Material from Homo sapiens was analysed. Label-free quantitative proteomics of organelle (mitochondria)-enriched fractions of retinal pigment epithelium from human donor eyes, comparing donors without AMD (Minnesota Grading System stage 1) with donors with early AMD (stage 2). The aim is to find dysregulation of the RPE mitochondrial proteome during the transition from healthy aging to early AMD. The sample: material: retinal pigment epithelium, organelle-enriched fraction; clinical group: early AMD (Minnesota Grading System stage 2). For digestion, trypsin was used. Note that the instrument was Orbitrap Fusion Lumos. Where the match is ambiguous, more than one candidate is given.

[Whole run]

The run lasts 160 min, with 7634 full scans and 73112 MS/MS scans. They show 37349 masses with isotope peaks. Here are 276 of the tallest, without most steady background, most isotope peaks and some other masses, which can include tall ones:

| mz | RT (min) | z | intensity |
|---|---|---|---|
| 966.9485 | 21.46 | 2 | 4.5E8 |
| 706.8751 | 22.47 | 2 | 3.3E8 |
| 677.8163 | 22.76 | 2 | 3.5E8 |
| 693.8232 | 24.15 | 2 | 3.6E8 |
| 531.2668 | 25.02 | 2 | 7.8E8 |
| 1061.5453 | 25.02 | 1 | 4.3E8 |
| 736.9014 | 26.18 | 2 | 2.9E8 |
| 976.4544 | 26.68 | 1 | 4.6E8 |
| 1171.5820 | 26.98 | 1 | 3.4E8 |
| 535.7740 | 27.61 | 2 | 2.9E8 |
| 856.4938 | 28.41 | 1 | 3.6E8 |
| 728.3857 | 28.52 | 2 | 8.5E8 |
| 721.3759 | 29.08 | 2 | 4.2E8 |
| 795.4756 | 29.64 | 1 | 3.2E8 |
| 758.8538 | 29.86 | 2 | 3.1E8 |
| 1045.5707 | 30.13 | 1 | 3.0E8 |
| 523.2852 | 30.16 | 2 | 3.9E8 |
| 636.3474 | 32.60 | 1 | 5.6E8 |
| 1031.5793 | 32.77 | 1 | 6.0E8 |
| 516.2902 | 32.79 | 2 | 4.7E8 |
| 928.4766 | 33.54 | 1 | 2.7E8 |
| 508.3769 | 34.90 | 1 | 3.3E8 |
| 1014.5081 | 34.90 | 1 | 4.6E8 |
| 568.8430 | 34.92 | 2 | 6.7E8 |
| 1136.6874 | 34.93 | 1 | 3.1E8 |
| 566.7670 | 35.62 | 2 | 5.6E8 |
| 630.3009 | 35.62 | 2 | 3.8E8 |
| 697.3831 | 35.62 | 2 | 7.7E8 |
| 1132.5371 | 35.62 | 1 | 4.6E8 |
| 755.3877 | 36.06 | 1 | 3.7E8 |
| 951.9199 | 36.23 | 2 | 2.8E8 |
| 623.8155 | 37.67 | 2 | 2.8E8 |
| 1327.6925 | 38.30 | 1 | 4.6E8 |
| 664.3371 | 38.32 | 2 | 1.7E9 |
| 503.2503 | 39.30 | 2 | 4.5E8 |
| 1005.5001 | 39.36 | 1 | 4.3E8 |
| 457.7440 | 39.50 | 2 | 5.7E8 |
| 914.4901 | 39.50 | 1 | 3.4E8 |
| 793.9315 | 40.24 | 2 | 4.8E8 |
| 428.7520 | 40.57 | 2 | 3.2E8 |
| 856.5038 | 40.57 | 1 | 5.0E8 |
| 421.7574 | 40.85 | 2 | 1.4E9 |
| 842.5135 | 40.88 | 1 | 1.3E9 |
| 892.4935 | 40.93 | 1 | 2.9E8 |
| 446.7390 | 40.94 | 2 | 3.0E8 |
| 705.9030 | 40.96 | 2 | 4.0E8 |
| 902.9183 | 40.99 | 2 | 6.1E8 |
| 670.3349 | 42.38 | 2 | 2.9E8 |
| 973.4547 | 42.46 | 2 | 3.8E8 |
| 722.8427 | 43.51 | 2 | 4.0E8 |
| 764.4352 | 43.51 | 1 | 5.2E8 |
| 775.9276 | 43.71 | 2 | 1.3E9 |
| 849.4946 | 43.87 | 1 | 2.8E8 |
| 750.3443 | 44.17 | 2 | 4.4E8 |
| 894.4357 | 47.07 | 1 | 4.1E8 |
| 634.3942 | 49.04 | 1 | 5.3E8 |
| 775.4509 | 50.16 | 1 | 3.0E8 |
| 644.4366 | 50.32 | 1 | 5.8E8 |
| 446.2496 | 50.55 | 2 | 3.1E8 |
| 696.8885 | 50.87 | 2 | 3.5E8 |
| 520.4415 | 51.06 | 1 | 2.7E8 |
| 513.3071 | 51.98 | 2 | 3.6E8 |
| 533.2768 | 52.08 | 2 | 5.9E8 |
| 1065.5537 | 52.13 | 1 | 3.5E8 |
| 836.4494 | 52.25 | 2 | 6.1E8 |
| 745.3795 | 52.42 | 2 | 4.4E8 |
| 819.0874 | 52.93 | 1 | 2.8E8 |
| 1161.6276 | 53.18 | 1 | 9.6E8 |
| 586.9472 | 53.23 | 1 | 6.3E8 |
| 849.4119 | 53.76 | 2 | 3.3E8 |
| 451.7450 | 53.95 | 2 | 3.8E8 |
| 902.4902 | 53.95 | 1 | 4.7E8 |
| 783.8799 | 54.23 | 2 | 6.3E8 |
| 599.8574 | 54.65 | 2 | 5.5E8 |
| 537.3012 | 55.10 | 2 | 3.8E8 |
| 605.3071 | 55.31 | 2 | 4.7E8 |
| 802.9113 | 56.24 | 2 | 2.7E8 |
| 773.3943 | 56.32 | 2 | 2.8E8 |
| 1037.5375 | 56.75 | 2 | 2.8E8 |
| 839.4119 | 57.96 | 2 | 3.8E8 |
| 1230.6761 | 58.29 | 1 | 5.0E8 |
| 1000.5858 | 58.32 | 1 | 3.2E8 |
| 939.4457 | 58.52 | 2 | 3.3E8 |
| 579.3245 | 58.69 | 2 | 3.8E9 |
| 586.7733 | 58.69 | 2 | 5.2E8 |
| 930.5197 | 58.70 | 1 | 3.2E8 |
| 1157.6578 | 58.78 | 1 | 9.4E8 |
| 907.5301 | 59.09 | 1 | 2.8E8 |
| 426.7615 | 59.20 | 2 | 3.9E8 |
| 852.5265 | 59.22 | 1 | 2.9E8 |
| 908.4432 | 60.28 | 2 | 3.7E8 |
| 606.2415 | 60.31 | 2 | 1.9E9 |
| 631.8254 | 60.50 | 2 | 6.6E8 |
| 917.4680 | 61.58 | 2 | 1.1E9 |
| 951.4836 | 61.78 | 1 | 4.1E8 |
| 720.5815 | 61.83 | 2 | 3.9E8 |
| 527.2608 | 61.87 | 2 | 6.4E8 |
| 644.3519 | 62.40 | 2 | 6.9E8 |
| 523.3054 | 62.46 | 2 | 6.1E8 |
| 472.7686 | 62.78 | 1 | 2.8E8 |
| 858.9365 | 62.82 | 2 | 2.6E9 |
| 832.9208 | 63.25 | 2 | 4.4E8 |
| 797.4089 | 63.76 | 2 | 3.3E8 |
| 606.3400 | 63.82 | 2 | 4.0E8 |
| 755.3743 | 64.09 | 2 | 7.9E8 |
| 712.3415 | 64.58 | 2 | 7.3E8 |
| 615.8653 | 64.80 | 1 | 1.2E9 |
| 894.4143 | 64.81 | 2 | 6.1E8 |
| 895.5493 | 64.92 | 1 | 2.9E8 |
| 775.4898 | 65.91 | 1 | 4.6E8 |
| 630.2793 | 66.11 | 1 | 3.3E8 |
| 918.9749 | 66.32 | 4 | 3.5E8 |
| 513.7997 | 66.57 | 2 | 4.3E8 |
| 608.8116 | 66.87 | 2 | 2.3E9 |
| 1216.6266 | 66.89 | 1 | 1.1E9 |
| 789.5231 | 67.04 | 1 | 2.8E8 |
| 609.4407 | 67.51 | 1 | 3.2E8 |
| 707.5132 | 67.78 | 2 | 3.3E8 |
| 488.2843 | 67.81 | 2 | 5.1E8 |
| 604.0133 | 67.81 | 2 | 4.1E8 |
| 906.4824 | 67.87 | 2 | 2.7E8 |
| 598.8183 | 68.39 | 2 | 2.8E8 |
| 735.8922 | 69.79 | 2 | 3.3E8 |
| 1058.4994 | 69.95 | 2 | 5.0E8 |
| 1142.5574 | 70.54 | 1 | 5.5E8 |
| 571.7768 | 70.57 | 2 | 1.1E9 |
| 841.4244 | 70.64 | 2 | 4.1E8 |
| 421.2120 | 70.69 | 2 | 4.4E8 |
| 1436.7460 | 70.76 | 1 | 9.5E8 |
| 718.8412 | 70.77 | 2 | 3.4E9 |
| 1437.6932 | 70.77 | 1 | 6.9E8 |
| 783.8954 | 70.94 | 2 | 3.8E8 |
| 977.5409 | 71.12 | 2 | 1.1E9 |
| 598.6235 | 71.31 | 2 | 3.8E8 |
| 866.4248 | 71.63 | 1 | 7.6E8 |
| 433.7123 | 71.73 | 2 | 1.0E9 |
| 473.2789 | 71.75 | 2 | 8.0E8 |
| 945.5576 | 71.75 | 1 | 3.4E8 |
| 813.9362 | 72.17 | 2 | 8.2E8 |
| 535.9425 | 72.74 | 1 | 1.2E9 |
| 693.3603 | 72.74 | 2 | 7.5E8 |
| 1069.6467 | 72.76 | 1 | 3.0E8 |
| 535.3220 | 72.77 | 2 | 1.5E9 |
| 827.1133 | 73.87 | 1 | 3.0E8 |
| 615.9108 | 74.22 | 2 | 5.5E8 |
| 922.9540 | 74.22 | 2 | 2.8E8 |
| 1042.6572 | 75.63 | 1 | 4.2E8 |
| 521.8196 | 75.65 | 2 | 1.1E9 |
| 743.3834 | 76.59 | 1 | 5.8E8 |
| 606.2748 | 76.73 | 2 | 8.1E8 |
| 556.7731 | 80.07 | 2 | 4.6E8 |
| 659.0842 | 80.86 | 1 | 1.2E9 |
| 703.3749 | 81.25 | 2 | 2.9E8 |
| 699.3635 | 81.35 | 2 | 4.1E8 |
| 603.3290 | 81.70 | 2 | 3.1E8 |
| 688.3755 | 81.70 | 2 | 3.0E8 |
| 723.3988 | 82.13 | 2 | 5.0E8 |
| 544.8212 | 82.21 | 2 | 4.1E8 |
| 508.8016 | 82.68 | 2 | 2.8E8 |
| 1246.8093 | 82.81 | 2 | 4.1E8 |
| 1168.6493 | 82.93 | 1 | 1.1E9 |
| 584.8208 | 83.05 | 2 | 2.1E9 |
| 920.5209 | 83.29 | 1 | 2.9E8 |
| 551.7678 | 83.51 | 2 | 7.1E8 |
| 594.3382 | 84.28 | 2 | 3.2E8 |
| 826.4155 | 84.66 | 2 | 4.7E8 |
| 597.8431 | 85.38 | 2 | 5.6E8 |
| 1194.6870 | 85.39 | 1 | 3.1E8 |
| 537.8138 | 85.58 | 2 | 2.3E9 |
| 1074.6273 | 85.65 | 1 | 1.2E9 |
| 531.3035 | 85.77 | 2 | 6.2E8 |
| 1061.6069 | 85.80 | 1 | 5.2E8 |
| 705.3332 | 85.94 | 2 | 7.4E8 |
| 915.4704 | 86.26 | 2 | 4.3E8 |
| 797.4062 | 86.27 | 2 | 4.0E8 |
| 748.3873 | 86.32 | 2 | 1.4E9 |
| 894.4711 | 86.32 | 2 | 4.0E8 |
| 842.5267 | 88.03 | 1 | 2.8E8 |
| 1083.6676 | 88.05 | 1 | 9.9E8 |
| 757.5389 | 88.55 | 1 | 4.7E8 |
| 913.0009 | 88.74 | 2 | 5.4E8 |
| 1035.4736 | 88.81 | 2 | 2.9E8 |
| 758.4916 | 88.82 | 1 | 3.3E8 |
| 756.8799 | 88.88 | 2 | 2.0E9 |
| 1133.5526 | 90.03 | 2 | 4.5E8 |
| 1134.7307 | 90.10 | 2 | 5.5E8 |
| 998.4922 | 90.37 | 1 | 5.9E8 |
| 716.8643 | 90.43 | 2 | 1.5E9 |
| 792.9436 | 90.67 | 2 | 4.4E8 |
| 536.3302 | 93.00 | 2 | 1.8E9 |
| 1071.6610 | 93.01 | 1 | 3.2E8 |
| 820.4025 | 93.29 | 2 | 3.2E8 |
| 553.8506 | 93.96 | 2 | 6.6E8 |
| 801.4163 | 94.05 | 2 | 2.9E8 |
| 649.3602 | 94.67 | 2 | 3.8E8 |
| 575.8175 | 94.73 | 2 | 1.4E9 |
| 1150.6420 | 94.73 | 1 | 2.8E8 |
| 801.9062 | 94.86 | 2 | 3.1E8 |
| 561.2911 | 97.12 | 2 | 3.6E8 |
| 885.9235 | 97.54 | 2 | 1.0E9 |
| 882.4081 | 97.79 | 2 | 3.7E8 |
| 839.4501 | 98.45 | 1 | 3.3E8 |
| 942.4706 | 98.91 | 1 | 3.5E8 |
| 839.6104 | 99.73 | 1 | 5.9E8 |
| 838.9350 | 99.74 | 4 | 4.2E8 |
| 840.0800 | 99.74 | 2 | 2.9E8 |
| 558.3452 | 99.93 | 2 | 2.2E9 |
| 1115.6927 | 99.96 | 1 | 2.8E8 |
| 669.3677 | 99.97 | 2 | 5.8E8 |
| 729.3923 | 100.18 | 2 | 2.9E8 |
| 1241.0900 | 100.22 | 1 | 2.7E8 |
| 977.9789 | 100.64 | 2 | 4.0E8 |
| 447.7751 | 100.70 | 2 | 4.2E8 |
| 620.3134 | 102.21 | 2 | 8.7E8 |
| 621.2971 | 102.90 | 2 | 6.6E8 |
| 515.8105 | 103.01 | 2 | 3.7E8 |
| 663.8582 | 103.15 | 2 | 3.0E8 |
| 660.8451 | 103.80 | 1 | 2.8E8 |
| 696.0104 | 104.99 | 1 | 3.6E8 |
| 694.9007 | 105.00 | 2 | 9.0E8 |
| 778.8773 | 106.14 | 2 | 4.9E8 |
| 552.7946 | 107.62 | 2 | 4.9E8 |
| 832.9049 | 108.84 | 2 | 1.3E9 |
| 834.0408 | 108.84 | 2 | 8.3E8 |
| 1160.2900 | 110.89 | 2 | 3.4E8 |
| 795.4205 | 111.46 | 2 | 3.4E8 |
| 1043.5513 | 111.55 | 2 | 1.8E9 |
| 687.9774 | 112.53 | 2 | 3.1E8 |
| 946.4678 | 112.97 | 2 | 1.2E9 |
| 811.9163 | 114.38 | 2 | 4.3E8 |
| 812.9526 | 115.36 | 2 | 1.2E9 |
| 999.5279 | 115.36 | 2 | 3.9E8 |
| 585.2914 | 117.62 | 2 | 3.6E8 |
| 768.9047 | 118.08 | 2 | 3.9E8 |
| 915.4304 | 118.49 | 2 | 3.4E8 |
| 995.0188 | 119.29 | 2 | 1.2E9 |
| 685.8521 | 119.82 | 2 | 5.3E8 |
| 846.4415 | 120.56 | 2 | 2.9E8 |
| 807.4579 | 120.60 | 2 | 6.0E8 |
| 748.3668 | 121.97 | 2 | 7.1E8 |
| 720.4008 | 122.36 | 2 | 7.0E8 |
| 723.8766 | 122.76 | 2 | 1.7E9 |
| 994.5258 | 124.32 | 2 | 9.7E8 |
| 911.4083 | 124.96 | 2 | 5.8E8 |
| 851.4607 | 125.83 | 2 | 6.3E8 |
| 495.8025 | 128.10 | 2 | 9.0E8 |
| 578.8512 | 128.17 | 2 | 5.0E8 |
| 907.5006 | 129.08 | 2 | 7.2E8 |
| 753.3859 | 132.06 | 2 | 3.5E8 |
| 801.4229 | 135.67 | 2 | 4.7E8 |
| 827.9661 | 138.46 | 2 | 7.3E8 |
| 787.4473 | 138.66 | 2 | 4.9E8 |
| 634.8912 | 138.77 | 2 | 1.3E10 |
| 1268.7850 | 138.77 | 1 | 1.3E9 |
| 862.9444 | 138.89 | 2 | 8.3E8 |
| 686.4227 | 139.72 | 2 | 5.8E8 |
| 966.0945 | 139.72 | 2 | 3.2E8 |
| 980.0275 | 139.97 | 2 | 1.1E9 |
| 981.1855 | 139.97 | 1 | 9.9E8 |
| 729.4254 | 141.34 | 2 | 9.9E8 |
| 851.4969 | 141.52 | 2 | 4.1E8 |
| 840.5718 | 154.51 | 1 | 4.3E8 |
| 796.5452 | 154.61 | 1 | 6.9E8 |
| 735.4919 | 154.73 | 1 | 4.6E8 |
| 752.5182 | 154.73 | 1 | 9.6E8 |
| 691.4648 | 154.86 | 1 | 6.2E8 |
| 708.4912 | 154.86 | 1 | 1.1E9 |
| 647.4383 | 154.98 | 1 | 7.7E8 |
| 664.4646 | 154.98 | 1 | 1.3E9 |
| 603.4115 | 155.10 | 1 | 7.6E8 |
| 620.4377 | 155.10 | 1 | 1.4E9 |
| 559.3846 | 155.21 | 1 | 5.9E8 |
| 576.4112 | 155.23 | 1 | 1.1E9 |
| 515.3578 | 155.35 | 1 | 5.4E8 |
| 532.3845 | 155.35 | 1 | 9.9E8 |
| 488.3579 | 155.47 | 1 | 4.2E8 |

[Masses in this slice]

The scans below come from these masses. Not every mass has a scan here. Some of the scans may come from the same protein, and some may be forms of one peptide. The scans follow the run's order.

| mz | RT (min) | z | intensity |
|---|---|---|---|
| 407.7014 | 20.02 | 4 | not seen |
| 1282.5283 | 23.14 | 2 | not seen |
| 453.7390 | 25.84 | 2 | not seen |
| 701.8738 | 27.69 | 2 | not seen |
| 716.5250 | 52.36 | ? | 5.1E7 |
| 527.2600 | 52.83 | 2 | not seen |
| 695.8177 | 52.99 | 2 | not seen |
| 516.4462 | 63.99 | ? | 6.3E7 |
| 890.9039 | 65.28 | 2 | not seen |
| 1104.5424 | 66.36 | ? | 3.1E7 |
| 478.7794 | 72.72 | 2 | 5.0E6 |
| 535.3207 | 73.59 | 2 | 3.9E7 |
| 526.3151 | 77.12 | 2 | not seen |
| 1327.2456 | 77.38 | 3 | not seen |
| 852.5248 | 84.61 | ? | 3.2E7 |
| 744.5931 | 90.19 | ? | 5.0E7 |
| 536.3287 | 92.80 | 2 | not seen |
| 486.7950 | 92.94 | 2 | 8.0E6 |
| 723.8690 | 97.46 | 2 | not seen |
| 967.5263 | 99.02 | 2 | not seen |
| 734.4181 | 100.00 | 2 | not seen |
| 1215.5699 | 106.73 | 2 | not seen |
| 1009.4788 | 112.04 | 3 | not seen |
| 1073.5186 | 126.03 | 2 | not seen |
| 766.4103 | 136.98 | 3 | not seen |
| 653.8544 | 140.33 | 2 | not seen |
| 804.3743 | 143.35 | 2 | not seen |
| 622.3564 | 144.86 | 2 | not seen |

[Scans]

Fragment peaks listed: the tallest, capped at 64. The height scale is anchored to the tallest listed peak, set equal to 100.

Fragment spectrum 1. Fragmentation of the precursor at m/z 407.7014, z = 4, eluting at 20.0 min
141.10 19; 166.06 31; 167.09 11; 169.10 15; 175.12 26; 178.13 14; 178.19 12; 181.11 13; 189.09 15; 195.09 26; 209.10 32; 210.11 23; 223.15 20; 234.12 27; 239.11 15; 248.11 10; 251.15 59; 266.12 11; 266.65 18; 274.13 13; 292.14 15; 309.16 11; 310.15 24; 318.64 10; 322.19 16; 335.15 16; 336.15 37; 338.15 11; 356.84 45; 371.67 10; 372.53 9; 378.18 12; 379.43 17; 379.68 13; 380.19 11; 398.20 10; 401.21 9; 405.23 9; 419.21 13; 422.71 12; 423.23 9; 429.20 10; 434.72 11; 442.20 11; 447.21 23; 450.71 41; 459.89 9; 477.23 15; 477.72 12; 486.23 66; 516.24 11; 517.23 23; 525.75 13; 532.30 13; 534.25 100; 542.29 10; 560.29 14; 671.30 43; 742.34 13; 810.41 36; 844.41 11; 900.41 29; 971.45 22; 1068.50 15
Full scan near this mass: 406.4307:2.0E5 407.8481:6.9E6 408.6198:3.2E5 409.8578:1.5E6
Likeliest peptide: LHATHPAGTAHQAC(+57.02)R
Estimated probability: 99%
Source protein: Transmembrane protein 132A (TMEM132A, Q24JP5)
Peak annotations: 534.25 = y4, 486.23 = y9++, 251.15 = b2, 356.84 = y10+++, 671.30 = y5, 450.71 = y8++, 336.15 = y5++, 209.10 = internal-HA, 900.41 = y8, 175.12 = y1, 310.15 = internal-HAT, 447.21 = internal-HATH, 971.45 = y9, 223.15 = a2, 141.10 = internal-PA-CO, 379.43 = y14++++, 322.19 = b3, 335.15 = y2, 477.23 = y9-H2O++, 1068.50 = y10, 292.14 = internal-HAT-H2O, 239.11 = internal-TH, 169.10 = internal-PA, 560.29 = b5, 379.68 = y14++++ 13C, 525.75 = y10-H2O++, 181.11 = internal-HA-CO, 742.34 = y6, 532.30 = a5, 477.72 = y9-NH3++, 266.12 = internal-HQ, 516.24 = y4-H2O, 442.20 = y8-NH3++, 434.72 = b9-H2O++, 371.67 = y6++, 398.20 = internal-PAGTA, 542.29 = b5-H2O, 405.23 = b4-H2O, 423.23 = b4, 459.89 = y13+++

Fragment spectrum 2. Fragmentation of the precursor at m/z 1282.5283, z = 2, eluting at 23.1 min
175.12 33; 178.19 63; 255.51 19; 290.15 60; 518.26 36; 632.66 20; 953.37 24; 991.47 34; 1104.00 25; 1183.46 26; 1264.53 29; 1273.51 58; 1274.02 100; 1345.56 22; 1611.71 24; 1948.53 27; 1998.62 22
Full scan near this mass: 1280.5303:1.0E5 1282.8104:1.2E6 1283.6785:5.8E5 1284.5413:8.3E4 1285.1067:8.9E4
Likeliest peptide: EGEAAGGDHETESTSDKETDIDDR
Estimated probability: 90%
Source protein: Phosphatidate cytidylyltransferase 1 (CDS1, Q92903)
Peak annotations: 1274.02 = parent-NH3++, 290.15 = y2, 1273.51 = parent-H2O++, 518.26 = y4, 991.47 = y8, 175.12 = y1, 1183.46 = b12, 1611.71 = y14, 953.37 = b10

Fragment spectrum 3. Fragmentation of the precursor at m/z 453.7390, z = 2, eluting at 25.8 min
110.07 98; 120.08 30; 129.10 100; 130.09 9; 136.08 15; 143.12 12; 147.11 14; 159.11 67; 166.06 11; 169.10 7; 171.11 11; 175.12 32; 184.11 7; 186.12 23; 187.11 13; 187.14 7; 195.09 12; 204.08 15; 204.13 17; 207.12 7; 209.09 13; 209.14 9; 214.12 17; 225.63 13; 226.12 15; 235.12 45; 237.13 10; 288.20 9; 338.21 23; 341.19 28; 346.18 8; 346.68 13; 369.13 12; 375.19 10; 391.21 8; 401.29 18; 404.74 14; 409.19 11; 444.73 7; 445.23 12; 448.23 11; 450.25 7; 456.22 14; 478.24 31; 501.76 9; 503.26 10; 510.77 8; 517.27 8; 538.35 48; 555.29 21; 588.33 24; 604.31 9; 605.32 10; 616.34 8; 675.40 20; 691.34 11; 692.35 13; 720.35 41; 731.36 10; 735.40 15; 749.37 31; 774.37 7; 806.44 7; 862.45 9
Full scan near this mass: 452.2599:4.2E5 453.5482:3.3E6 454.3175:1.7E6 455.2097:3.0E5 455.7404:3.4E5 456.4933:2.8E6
Likeliest peptide: C(+57.02)AHHLIR
Estimated probability: 95%
Source protein: NADH dehydrogenase [ubiquinone] 1 beta subcomplex subunit 7 (NDUFB7, P17568)
Peak annotations: 110.07 = H immonium, 538.35 = y4, 175.12 = y1, 338.21 = y5++, 675.40 = y5, 401.29 = y3, 204.08 = a2, 369.13 = b3, 445.23 = parent-NH3++, 288.20 = y2, 444.73 = parent-H2O++

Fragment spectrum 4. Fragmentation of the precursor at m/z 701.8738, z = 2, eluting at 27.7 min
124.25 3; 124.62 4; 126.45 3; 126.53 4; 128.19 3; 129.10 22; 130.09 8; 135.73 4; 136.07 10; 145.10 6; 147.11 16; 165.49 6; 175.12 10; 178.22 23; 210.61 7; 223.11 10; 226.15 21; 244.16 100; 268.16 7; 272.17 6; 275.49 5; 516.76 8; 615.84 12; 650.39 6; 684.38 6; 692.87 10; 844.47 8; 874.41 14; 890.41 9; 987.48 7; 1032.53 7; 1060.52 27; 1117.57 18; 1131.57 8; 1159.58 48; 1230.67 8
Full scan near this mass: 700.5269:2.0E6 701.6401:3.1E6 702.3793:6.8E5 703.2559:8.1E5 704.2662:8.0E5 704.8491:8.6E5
Likeliest peptide: ATLGTN(+0.98)GHHGLVPK
Estimated probability: 95%
Source protein: Phosphoprotein associated with glycosphingolipid-enriched microdomains 1 (PAG1, Q9NWQ8)
Peak annotations: 244.16 = y2, 1159.58 = b12, 1060.52 = b11, 129.10 = y1-H2O, 226.15 = y2-H2O, 1117.57 = y11, 147.11 = y1, 615.84 = y12++, 692.87 = parent-H2O++, 890.41 = b9, 1230.67 = y12, 130.09 = y1-NH3, 844.47 = y8, 268.16 = b3-H2O, 145.10 = a2, 650.39 = y6

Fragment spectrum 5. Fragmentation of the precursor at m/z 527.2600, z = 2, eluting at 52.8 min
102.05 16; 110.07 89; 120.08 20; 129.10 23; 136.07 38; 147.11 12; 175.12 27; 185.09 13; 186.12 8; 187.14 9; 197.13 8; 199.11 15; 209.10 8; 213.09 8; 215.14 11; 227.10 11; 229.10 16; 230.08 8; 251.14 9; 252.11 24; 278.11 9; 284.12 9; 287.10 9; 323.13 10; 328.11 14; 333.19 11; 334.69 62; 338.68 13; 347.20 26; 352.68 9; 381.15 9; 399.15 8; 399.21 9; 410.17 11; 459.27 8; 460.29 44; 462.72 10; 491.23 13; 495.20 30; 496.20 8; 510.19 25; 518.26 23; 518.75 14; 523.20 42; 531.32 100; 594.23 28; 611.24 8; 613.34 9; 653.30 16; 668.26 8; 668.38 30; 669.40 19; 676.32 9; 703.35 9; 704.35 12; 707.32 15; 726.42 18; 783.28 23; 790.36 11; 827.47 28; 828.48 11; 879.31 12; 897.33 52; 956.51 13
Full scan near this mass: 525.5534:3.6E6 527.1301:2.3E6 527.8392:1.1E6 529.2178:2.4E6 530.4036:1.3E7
Likeliest peptide: C(+39.99)LEHALTAR
Estimated probability: 70%
Source protein: Retinol dehydrogenase 5 (RDH5, Q92781), if the peptide is right
Peak annotations: 531.32 = y5, 110.07 = H immonium, 334.69 = y6++, 460.29 = y4, 523.20 = b4, 495.20 = a4, 668.38 = y6, 594.23 = b5, 175.12 = y1, 347.20 = y3, 518.26 = parent-H2O++, 102.05 = E immonium, 229.10 = a2, 707.32 = b6, 215.14 = internal-LT, 790.36 = b7-H2O, 187.14 = internal-LT-CO, 197.13 = internal-LT-H2O, 209.10 = internal-HA

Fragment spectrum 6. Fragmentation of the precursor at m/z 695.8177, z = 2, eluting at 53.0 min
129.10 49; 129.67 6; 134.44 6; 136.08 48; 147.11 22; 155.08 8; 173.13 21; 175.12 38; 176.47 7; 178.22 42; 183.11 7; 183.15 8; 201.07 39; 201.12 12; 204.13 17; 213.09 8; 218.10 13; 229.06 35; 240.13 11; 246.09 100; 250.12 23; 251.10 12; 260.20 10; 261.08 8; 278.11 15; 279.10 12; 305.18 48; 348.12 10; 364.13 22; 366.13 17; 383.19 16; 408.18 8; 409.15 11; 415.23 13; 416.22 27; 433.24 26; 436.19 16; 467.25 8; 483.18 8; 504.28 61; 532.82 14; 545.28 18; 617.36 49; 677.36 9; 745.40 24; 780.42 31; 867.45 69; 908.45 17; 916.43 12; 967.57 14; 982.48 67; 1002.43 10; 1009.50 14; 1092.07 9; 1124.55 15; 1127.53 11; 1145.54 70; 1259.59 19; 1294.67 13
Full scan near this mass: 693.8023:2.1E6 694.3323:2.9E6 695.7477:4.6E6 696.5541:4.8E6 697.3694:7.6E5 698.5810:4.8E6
Likeliest peptide: MNYDSYLAQTGK
Estimated probability: 99%
Source protein: Prominin-1 (PROM1, O43490)
Peak annotations: 246.09 = b2, 1145.54 = y10, 867.45 = y8, 982.48 = y9, 504.28 = y5, 617.36 = y6, 129.10 = y1-H2O, 136.08 = Y immonium, 305.18 = y3, 229.06 = b2-NH3, 780.42 = y7, 416.22 = y4-NH3, 433.24 = y4, 250.12 = internal-NY-CO, 147.11 = y1, 1259.59 = y11, 366.13 = internal-YDS, 204.13 = y2, 278.11 = internal-NY, 218.10 = a2, 415.23 = y4-H2O, 251.10 = internal-SY, 279.10 = internal-YD, 409.15 = b3, 1127.53 = y10-H2O, 348.12 = internal-YDS-H2O

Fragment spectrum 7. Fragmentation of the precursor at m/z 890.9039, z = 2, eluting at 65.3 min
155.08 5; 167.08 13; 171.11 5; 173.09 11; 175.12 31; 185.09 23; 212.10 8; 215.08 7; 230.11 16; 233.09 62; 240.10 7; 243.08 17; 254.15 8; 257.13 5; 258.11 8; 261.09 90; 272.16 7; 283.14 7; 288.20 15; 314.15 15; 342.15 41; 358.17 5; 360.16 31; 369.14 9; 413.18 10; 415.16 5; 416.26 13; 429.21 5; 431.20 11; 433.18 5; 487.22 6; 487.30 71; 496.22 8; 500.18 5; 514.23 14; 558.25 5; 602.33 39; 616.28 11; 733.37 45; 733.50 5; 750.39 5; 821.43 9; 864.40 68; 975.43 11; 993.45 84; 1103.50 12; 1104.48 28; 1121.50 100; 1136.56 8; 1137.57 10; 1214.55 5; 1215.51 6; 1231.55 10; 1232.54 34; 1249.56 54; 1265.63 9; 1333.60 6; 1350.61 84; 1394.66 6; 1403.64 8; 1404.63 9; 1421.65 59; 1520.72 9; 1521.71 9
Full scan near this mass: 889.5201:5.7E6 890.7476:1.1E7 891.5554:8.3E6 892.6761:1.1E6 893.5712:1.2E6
Likeliest peptide: EMVATQQEMMDAQLR
Estimated probability: 99%
Source protein: NADH dehydrogenase [ubiquinone] 1 beta subcomplex subunit 7 (NDUFB7, P17568)
Peak annotations: 1121.50 = y9, 261.09 = b2, 993.45 = y8, 1350.61 = y11, 487.30 = y4, 864.40 = y7, 233.09 = a2, 1421.65 = y12, 1249.56 = y10, 733.37 = y6, 342.15 = b3-H2O, 602.33 = y5, 1232.54 = y10-NH3, 360.16 = b3, 175.12 = y1, 1104.48 = y9-NH3, 243.08 = b2-H2O, 230.11 = internal-TQ, 288.20 = y2, 514.23 = b5-H2O, 416.26 = y3, 1103.50 = y9-H2O, 616.28 = y10-H2O++, 173.09 = internal-AT, 431.20 = b4, 975.43 = y8-H2O, 1231.55 = y10-H2O, 413.18 = b4-H2O, 1404.63 = y12-NH3, 1520.72 = y13, 254.15 = internal-VAT-H2O, 1403.64 = y12-H2O, 258.11 = internal-QE, 212.10 = internal-TQ-H2O, 240.10 = internal-QE-H2O, 272.16 = internal-VAT, 1333.60 = y11-NH3, 358.17 = internal-TQQ, 171.11 = internal-VA, 155.08 = internal-AT-H2O, 257.13 = internal-QQ, 429.21 = internal-ATQQ

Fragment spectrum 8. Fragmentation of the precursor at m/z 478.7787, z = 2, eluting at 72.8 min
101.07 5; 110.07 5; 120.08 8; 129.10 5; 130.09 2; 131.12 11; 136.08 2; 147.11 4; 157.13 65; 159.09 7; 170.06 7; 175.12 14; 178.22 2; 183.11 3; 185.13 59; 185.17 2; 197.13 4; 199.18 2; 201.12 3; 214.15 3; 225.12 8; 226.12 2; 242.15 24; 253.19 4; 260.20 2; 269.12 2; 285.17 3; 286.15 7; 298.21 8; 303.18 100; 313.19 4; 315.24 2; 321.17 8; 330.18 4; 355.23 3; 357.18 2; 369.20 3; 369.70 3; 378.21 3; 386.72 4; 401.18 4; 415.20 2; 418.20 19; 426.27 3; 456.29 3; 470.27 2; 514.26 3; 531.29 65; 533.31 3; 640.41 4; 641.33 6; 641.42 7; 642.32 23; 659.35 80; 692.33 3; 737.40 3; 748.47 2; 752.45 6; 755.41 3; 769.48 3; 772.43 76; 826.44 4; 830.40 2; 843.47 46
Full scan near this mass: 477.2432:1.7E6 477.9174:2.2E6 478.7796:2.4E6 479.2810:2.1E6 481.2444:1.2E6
Likeliest peptide: LALQLDQR
Estimated probability: 99%
Source protein: Retinol dehydrogenase 5 (RDH5, Q92781)
Peak annotations: 303.18 = y2, 659.35 = y5, 772.43 = y6, 157.13 = a2, 531.29 = y4, 185.13 = b2, 843.47 = y7, 242.15 = internal-LQ, 642.32 = y5-NH3, 418.20 = y3, 175.12 = y1, 298.21 = b3, 321.17 = y5-H2O++, 286.15 = y2-NH3, 641.33 = y5-H2O, 101.07 = Q immonium, 386.72 = y6++, 826.44 = y7-NH3, 330.18 = y5++, 313.19 = internal-ALQ, 401.18 = y3-NH3, 378.21 = y6-NH3++, 755.41 = y6-NH3, 214.15 = internal-LQ-CO, 514.26 = y4-NH3, 355.23 = internal-LQL, 426.27 = b4, 285.17 = y2-H2O, 357.18 = internal-QLD, 470.27 = parent-NH3++

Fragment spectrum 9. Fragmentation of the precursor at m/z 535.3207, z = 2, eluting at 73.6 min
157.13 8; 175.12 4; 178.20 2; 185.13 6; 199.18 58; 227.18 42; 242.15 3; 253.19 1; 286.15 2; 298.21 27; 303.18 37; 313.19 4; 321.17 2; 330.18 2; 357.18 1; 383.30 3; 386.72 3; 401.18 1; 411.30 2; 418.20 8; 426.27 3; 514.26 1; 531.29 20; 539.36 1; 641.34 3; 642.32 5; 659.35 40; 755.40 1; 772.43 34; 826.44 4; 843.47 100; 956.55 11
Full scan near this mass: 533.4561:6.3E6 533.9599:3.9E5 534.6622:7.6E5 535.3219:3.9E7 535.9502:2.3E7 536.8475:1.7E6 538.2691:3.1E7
Compared with scan 8, the neutral mass is about 113.08 Da heavier. Recurring here: that scan's y2, y3, y4, y5, y5++, y6, y6++ and y7. Moved by the same mass: scan 8's b2 to 298.21 (b3 here), b3 to 411.30 (b4 here), b4 to 539.36 (b5 here).
Likeliest peptide: LLALQLDQR
Estimated probability: 99%
Source protein: Retinol dehydrogenase 5 (RDH5, Q92781)
Peak annotations: 843.47 = y7, 199.18 = a2, 227.18 = b2, 659.35 = y5, 303.18 = y2, 772.43 = y6, 298.21 = b3, 531.29 = y4, 956.55 = y8, 418.20 = y3, 157.13 = internal-LA-CO, 185.13 = internal-LA, 642.32 = y5-NH3, 826.44 = y7-NH3, 175.12 = y1, 313.19 = internal-ALQ, 426.27 = internal-LALQ, 641.34 = y5-H2O, 383.30 = a4, 386.72 = y6++, 242.15 = internal-LQ, 321.17 = y5-H2O++, 286.15 = y2-NH3, 330.18 = y5++, 411.30 = b4, 539.36 = b5, 514.26 = y4-NH3, 401.18 = y3-NH3, 755.40 = y6-NH3, 357.18 = internal-QLD

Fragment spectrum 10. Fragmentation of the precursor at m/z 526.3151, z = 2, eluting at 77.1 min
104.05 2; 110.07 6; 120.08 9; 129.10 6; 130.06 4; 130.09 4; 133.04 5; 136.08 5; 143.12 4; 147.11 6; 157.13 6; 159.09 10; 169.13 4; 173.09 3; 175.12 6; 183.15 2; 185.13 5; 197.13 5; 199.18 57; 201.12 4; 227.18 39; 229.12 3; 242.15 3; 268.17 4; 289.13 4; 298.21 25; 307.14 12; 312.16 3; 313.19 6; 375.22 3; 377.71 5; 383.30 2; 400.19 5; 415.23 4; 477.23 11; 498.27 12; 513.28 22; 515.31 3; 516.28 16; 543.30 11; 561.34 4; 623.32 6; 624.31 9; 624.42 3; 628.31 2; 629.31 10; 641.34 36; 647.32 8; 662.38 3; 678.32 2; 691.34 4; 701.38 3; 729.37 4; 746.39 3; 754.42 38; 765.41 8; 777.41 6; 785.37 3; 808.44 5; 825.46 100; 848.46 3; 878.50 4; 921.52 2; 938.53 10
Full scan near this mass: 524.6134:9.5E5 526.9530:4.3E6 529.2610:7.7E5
Compared with scan 9, the neutral mass is about 18.01 Da lighter. The peaks in common include that scan's b2, b3 and y1. Shifted by that mass, divided by the ion's charge: that scan's y3 to 400.19, y4 to 513.28, y5 to 641.34, y6 to 754.42, y6++ to 377.71.
Likeliest peptide: LLALQLD(-18.01)QR
Estimated probability: 90%
Source protein: Retinol dehydrogenase 5 (RDH5, Q92781)
Peak annotations: 825.46 = y7, 199.18 = a2, 227.18 = b2, 754.42 = y6, 641.34 = y5, 298.21 = b3, 513.28 = y4, 624.31 = y5-NH3, 157.13 = internal-LA-CO, 623.32 = y5-H2O, 175.12 = y1, 313.19 = internal-ALQ, 185.13 = internal-LA, 808.44 = y7-NH3, 400.19 = y3, 377.71 = y6++, 312.16 = y5-H2O++, 242.15 = internal-LQ, 921.52 = y8-NH3

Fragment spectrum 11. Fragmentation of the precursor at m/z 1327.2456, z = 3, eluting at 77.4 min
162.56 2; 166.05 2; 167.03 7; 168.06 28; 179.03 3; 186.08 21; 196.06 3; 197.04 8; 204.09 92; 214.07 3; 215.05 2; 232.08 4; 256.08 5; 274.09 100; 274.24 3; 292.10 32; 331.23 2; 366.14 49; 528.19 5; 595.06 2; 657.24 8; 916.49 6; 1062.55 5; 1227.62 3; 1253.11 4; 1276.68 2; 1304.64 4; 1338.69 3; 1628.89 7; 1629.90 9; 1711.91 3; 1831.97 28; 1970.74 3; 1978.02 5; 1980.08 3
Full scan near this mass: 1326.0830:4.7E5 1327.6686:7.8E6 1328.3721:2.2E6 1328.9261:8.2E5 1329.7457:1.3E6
Likeliest peptide: no peptide assigned

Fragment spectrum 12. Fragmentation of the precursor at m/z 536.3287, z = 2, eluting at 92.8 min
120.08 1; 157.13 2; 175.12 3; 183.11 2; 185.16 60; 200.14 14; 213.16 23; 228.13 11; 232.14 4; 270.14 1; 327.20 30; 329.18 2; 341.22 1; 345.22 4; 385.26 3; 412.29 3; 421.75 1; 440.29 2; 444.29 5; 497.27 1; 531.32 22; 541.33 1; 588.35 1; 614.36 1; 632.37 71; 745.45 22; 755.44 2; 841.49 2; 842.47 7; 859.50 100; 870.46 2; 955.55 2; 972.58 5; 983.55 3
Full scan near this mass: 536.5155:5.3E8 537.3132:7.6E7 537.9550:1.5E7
Likeliest peptide: VINITSVLGR
Estimated probability: 99%
Source protein: Retinol dehydrogenase 5 (RDH5, Q92781)
Peak annotations: 859.50 = y8, 632.37 = y6, 185.16 = a2, 327.20 = b3, 213.16 = b2, 745.45 = y7, 531.32 = y5, 200.14 = internal-IN-CO, 228.13 = internal-IN, 842.47 = y8-NH3, 972.58 = y9, 444.29 = y4, 232.14 = y2, 345.22 = y3, 412.29 = a4, 175.12 = y1, 841.49 = y8-H2O, 440.29 = b4, 329.18 = internal-NIT, 955.55 = y9-NH3, 341.22 = internal-INI, 614.36 = y6-H2O, 541.33 = b5

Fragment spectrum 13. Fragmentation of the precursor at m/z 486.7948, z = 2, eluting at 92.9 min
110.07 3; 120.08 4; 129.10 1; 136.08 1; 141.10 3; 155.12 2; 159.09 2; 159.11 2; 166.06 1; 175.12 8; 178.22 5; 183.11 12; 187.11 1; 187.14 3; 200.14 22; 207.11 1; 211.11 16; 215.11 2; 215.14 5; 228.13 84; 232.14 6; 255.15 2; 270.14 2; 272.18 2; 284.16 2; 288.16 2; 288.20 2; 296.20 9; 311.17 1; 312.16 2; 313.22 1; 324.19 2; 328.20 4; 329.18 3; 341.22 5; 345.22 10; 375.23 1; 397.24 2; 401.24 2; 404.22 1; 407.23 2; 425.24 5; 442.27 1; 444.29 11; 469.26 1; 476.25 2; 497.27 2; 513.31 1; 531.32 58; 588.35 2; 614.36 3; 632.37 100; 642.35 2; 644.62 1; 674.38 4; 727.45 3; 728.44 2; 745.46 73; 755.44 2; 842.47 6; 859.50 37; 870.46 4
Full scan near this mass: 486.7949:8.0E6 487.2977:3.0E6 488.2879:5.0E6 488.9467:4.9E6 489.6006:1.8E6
Relative to scan 12, the neutral mass is about 99.07 Da lighter. The peaks in common include scan 12's y1, y2, y3, y4, y5, y6, y7 and y8. Moved by the same mass: that scan's b3 to 228.13 (b2 here), b4 to 341.22 (b3 here), b5 to 442.27 (b4 here).
Likeliest peptide: INITSVLGR
Estimated probability: 99%
Source protein: Retinol dehydrogenase 5 (RDH5, Q92781)
Peak annotations: 632.37 = y6, 228.13 = b2, 745.46 = y7, 531.32 = y5, 859.50 = y8, 200.14 = a2, 211.11 = b2-NH3, 444.29 = y4, 345.22 = y3, 175.12 = y1, 842.47 = y8-NH3, 232.14 = y2, 215.14 = internal-IT, 341.22 = b3, 425.24 = b4-NH3, 328.20 = y3-NH3, 614.36 = y6-H2O, 727.45 = y7-H2O, 329.18 = internal-NIT, 187.14 = internal-IT-CO, 159.11 = internal-SV-CO, 270.14 = internal-TSV-H2O, 401.24 = internal-ITSV, 215.11 = y2-NH3, 288.16 = internal-TSV, 324.19 = b3-NH3, 442.27 = b4, 313.22 = a3, 311.17 = internal-NIT-H2O, 187.11 = internal-SV, 513.31 = y5-H2O

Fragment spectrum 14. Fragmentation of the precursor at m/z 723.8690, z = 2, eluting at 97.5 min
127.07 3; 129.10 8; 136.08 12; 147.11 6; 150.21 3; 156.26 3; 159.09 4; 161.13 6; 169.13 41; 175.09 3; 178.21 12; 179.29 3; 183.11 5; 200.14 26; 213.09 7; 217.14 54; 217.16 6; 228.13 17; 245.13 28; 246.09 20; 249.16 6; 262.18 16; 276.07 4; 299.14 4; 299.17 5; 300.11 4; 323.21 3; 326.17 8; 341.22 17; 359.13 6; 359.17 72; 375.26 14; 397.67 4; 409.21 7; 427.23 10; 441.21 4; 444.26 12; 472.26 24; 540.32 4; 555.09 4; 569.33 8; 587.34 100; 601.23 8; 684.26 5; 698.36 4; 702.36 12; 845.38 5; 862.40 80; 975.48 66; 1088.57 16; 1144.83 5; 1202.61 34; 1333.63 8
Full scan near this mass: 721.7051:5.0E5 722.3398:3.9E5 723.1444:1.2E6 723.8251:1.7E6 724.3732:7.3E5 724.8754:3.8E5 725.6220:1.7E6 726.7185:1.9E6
Likeliest peptide: unidentified

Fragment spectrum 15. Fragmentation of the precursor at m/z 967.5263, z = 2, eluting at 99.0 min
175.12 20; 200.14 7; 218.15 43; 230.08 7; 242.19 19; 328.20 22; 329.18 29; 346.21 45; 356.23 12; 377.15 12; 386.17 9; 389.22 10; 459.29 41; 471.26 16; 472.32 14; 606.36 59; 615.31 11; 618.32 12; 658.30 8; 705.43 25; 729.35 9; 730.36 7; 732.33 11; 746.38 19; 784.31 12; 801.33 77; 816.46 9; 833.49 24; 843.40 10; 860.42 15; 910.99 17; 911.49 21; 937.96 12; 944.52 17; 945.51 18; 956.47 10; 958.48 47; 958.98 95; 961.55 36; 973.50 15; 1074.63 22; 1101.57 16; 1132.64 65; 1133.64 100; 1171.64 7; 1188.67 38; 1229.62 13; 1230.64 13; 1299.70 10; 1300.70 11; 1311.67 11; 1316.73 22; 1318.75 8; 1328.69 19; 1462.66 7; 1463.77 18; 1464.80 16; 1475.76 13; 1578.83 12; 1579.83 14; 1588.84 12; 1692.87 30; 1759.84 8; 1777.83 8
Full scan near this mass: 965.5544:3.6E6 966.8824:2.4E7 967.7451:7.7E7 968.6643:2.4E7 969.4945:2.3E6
Likeliest peptide: IKNDFQNLQQVFLQAK
Estimated probability: 99%
Source protein: Collectin-12 (COLEC12, Q5KU26)
Peak annotations: 606.36 = y5, 346.21 = y3, 218.15 = y2, 459.29 = y4, 1188.67 = y10, 961.55 = y8, 1692.87 = y14, 329.18 = y3-NH3, 705.43 = y6, 833.49 = y7, 1316.73 = y11, 1074.63 = y9, 328.20 = y3-H2O, 911.49 = y15++ 13C, 242.19 = b2, 746.38 = b6, 1328.69 = b11, 945.51 = a8, 944.52 = y8-NH3, 910.99 = y15++, 471.26 = b4, 1101.57 = b9, 973.50 = b8, 860.42 = b7, 1579.83 = y13 13C, 1475.76 = b12, 1229.62 = b10, 356.23 = b3, 1578.83 = y13, 377.15 = internal-NDF, 1588.84 = b13, 618.32 = b5, 615.31 = b10++, 1311.67 = b11-NH3, 1300.70 = a11, 843.40 = b7-NH3, 389.22 = internal-FLQ, 956.47 = b8-NH3, 1299.70 = y11-NH3, 729.35 = b6-NH3, 816.46 = y7-NH3, 200.14 = y2-H2O, 230.08 = internal-ND, 1171.64 = y10-NH3

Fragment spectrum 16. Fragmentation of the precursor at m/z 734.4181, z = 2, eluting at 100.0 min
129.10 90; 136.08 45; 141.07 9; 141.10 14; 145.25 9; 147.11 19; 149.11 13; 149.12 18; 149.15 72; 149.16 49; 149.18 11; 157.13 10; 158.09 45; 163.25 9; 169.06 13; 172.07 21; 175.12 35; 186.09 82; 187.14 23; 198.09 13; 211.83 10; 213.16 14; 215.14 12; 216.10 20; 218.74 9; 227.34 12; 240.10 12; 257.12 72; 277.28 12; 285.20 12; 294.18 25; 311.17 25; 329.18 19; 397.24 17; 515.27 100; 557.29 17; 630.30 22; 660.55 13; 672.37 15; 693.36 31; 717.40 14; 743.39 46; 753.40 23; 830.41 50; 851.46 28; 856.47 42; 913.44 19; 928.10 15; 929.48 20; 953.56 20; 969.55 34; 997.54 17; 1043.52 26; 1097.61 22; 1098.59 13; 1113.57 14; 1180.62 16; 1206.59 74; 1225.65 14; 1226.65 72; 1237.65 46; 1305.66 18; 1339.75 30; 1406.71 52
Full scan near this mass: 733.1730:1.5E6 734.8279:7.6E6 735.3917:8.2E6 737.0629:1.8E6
Likeliest peptide: KLEQLLLDGPWR
Estimated probability: 99%
Source protein: Serine/threonine-protein kinase MRCK beta (CDC42BPB, Q9Y5S2)
Peak annotations: 515.27 = y4, 1226.65 = y10, 743.39 = y6, 158.09 = y1-NH3, 856.47 = y7, 175.12 = y1, 969.55 = y8, 1339.75 = y11, 630.30 = y5, 1097.61 = y9, 953.56 = b8
Likely also present: NAALNTIVTVYNVHGDQVFK, 3+, precursor 735.05. Ions: 147.11 = y1, 186.09 = b2, 257.12 = b3, 294.18 = y2, 693.36 = y6, 830.41 = y7, 929.48 = y8, 1043.52 = y9, 1206.59 = y10, 1305.66 = y11, 1406.71 = y12

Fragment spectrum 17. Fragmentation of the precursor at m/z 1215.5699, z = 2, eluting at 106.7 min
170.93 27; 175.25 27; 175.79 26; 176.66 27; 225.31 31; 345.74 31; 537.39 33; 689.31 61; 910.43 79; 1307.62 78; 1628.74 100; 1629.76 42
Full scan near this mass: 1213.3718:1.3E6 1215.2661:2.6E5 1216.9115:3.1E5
Likeliest peptide: IEDPYAISFSPWNPSVHDEAR
Estimated probability: 60%
Source protein: AKT-interacting protein (AKTIP, Q9H8T0), if the peptide is right
Peak annotations: 1628.74 = y14, 910.43 = y8, 1307.62 = y11, 689.31 = b6

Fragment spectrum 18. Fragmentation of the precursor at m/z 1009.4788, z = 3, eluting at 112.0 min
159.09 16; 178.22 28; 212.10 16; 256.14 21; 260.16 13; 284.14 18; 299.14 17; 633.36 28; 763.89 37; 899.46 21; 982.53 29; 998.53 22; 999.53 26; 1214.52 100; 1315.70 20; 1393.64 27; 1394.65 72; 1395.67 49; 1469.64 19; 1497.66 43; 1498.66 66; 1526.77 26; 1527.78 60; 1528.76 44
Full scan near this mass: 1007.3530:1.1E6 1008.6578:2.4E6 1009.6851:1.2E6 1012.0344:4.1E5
Likeliest peptide: unknown

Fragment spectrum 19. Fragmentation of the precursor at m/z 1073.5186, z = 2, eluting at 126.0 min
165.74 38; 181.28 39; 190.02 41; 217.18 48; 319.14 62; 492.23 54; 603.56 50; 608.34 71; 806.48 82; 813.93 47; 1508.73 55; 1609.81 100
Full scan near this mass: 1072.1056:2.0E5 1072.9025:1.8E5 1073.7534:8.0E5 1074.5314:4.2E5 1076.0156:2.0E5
Likeliest peptide: FGNAFTEEDSELVVNYIAK
Estimated probability: 90%
Source protein: Tyrosine-protein kinase Mer (MERTK, Q12866)
Peak annotations: 1609.81 = y14, 806.48 = y7, 608.34 = y5, 319.14 = b3, 1508.73 = y13

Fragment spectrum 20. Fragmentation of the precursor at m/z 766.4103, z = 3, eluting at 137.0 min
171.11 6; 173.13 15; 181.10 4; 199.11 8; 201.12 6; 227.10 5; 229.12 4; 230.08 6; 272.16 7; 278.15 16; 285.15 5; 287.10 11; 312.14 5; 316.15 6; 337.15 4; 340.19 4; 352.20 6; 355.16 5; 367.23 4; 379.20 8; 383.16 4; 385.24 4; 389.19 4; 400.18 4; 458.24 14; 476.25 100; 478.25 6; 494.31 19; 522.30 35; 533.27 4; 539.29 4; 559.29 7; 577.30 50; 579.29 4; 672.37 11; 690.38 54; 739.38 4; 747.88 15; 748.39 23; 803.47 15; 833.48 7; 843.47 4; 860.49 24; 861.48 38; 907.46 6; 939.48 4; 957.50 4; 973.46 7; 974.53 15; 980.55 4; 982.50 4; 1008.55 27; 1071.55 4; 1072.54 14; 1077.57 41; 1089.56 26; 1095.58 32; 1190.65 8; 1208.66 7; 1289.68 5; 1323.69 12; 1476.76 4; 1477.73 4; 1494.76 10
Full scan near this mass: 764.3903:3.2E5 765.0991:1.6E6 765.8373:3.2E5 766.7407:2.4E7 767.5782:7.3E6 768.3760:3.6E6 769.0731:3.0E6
Likeliest peptide: GITLHPELFSIDNGLLTPTMK
Estimated probability: 99%
Source protein: Long-chain-fatty-acid--CoA ligase 1 (ACSL1, P33121)
Peak annotations: 476.25 = y4, 690.38 = y6, 577.30 = y5, 1077.57 = b10-H2O, 861.48 = b8, 522.30 = b5, 1095.58 = b10, 1008.55 = b9, 1089.56 = y10, 860.49 = y8, 748.39 = b7, 494.31 = a5, 278.15 = y2, 974.53 = y9, 747.88 = b14++, 173.13 = internal-SI-CO, 803.47 = y7, 1072.54 = y10-NH3, 458.24 = y4-H2O, 1323.69 = b12, 287.10 = internal-DNG, 672.37 = y6-H2O, 1494.76 = b14, 379.20 = y3, 199.11 = internal-TP, 1190.65 = b11-H2O, 1208.66 = b11, 559.29 = y5-H2O, 272.16 = b3, 833.48 = a8, 352.20 = internal-TLH, 171.11 = b2, 316.15 = internal-SID, 230.08 = internal-DN, 201.12 = internal-SI, 227.10 = internal-PE, 285.15 = internal-NGL, 1289.68 = y12, 957.50 = y9-NH3, 229.12 = internal-ID, 980.55 = a9, 1477.73 = b14-NH3, 367.23 = b4-H2O, 1071.55 = y10-H2O, 340.19 = internal-PEL, 181.10 = y3-H2O++, 539.29 = b10-H2O++, 385.24 = b4, 400.18 = internal-IDNG, 843.47 = b8-H2O

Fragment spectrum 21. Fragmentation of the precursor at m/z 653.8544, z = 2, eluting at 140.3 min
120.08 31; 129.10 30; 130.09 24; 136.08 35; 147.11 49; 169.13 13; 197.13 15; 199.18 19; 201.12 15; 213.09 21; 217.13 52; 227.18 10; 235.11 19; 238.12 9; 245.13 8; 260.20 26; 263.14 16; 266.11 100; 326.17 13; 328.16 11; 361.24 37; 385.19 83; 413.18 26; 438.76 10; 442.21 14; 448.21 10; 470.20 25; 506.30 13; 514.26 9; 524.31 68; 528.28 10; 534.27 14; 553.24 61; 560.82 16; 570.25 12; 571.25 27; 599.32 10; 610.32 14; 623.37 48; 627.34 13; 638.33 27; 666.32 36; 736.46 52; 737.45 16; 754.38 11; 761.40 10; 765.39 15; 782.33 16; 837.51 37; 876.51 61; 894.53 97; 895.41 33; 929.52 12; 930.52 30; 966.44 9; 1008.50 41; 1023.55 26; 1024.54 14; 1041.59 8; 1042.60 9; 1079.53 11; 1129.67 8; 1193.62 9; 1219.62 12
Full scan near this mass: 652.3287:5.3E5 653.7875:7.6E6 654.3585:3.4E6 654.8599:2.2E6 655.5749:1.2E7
Likeliest peptide: (-18.01)-EGPFGTLVYTIK
Estimated probability: 75%
Source protein: Metalloproteinase inhibitor 3 (TIMP3, P35625), if the peptide is right
Peak annotations: 266.11 = b3, 894.53 = y8, 385.19 = a4, 524.31 = y4, 553.24 = b6-H2O, 876.51 = y8-H2O, 217.13 = internal-PF-CO, 736.46 = y6, 147.11 = y1, 623.37 = y5, 837.51 = y7, 361.24 = y3, 666.32 = b7-H2O, 136.08 = Y immonium, 120.08 = F immonium, 129.10 = y1-H2O, 571.25 = b6, 413.18 = b4, 260.20 = y2, 470.20 = b5, 130.09 = y1-NH3, 263.14 = internal-VY, 560.82 = y10-H2O++, 765.39 = b8-H2O, 442.21 = a5, 506.30 = y4-H2O, 438.76 = y8-H2O++, 238.12 = a3, 1042.60 = y9 13C, 1041.59 = y9, 245.13 = internal-PF

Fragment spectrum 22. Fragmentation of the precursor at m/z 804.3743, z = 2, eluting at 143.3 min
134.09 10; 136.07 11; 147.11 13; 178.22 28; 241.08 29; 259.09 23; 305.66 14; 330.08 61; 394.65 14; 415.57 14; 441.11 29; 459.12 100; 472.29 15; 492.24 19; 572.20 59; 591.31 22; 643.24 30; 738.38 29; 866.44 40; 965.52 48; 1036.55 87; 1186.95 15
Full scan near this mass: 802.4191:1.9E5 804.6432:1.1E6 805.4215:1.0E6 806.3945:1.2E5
Likeliest peptide: C(+39.99)GEEIAVQFVDMVK
Estimated probability: 70%
Source protein: D-3-phosphoglycerate dehydrogenase (PHGDH, O43175), if the peptide is right
Peak annotations: 459.12 = b4, 1036.55 = y9, 330.08 = b3, 572.20 = b5, 965.52 = y8, 866.44 = y7, 643.24 = b6, 441.11 = b4-H2O, 241.08 = internal-EE-H2O, 738.38 = y6, 259.09 = internal-EE, 591.31 = y5, 492.24 = y4, 147.11 = y1

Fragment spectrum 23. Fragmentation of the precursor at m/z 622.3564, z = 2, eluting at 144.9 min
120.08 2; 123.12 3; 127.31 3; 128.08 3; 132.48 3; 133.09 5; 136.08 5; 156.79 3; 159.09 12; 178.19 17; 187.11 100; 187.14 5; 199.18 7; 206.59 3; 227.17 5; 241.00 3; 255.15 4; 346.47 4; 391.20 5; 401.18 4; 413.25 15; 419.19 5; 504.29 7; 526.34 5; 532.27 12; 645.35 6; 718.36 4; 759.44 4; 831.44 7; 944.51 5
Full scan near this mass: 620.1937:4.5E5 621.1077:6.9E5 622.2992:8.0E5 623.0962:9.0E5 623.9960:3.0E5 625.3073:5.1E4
Likeliest peptide: LLWLPASYLPA
Estimated probability: 99%
Source protein: Retinol dehydrogenase 5 (RDH5, Q92781)
Peak annotations: 187.11 = y2, 413.25 = b3, 159.09 = W immonium, 532.27 = y5-H2O, 199.18 = a2, 136.08 = Y immonium, 526.34 = b4, 419.19 = internal-PASY, 944.51 = b8, 227.17 = b2, 718.36 = y7

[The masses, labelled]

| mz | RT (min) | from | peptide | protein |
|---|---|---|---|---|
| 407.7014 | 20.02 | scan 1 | LHATHPAGTAHQAC(+57.02)R | TMEM132A |
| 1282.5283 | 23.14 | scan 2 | EGEAAGGDHETESTSDKETDIDDR | CDS1 |
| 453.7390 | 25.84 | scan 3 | C(+57.02)AHHLIR | NDUFB7 |
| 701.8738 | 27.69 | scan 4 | ATLGTN(+0.98)GHHGLVPK | PAG1 |
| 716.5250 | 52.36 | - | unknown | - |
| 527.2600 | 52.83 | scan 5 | C(+39.99)LEHALTAR (uncertain) | RDH5, if the peptide is right |
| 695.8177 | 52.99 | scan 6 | MNYDSYLAQTGK | PROM1 |
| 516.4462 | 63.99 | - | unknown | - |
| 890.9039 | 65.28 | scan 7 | EMVATQQEMMDAQLR | NDUFB7 |
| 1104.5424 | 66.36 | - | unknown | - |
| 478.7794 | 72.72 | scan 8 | LALQLDQR | RDH5 |
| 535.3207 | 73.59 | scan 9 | LLALQLDQR | RDH5 |
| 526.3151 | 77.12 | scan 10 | LLALQLD(-18.01)QR | RDH5 |
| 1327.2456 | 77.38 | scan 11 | unknown | - |
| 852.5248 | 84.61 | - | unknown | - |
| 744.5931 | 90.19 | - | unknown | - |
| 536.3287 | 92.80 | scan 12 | VINITSVLGR | RDH5 |
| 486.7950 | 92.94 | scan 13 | INITSVLGR | RDH5 |
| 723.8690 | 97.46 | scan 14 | unknown | - |
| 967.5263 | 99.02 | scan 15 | IKNDFQNLQQVFLQAK | COLEC12 |
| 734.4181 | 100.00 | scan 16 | KLEQLLLDGPWR | CDC42BPB |
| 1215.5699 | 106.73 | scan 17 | IEDPYAISFSPWNPSVHDEAR (uncertain) | AKTIP, if the peptide is right |
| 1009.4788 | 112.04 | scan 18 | unknown | - |
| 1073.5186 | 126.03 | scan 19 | FGNAFTEEDSELVVNYIAK | MERTK |
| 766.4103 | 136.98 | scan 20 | GITLHPELFSIDNGLLTPTMK | ACSL1 |
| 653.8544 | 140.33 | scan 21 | (-18.01)-EGPFGTLVYTIK (uncertain) | TIMP3, if the peptide is right |
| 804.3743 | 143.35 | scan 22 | C(+39.99)GEEIAVQFVDMVK (uncertain) | PHGDH, if the peptide is right |
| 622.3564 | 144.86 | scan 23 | LLWLPASYLPA | RDH5 |

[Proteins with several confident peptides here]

- Scans 3 and 7: 2 peptides of NADH dehydrogenase [ubiquinone] 1 beta subcomplex subunit 7 (NDUFB7, P17568). These scans cover residues 38-52 and 59-65 of its 137 residues.
- Scans 8, 9, 10, 12, 13 and 23: 5 peptides of Retinol dehydrogenase 5 (RDH5, Q92781). These scans cover residues 43-51, 158-167 and 289-299 of its 318 residues. Scan 5 may belong here too.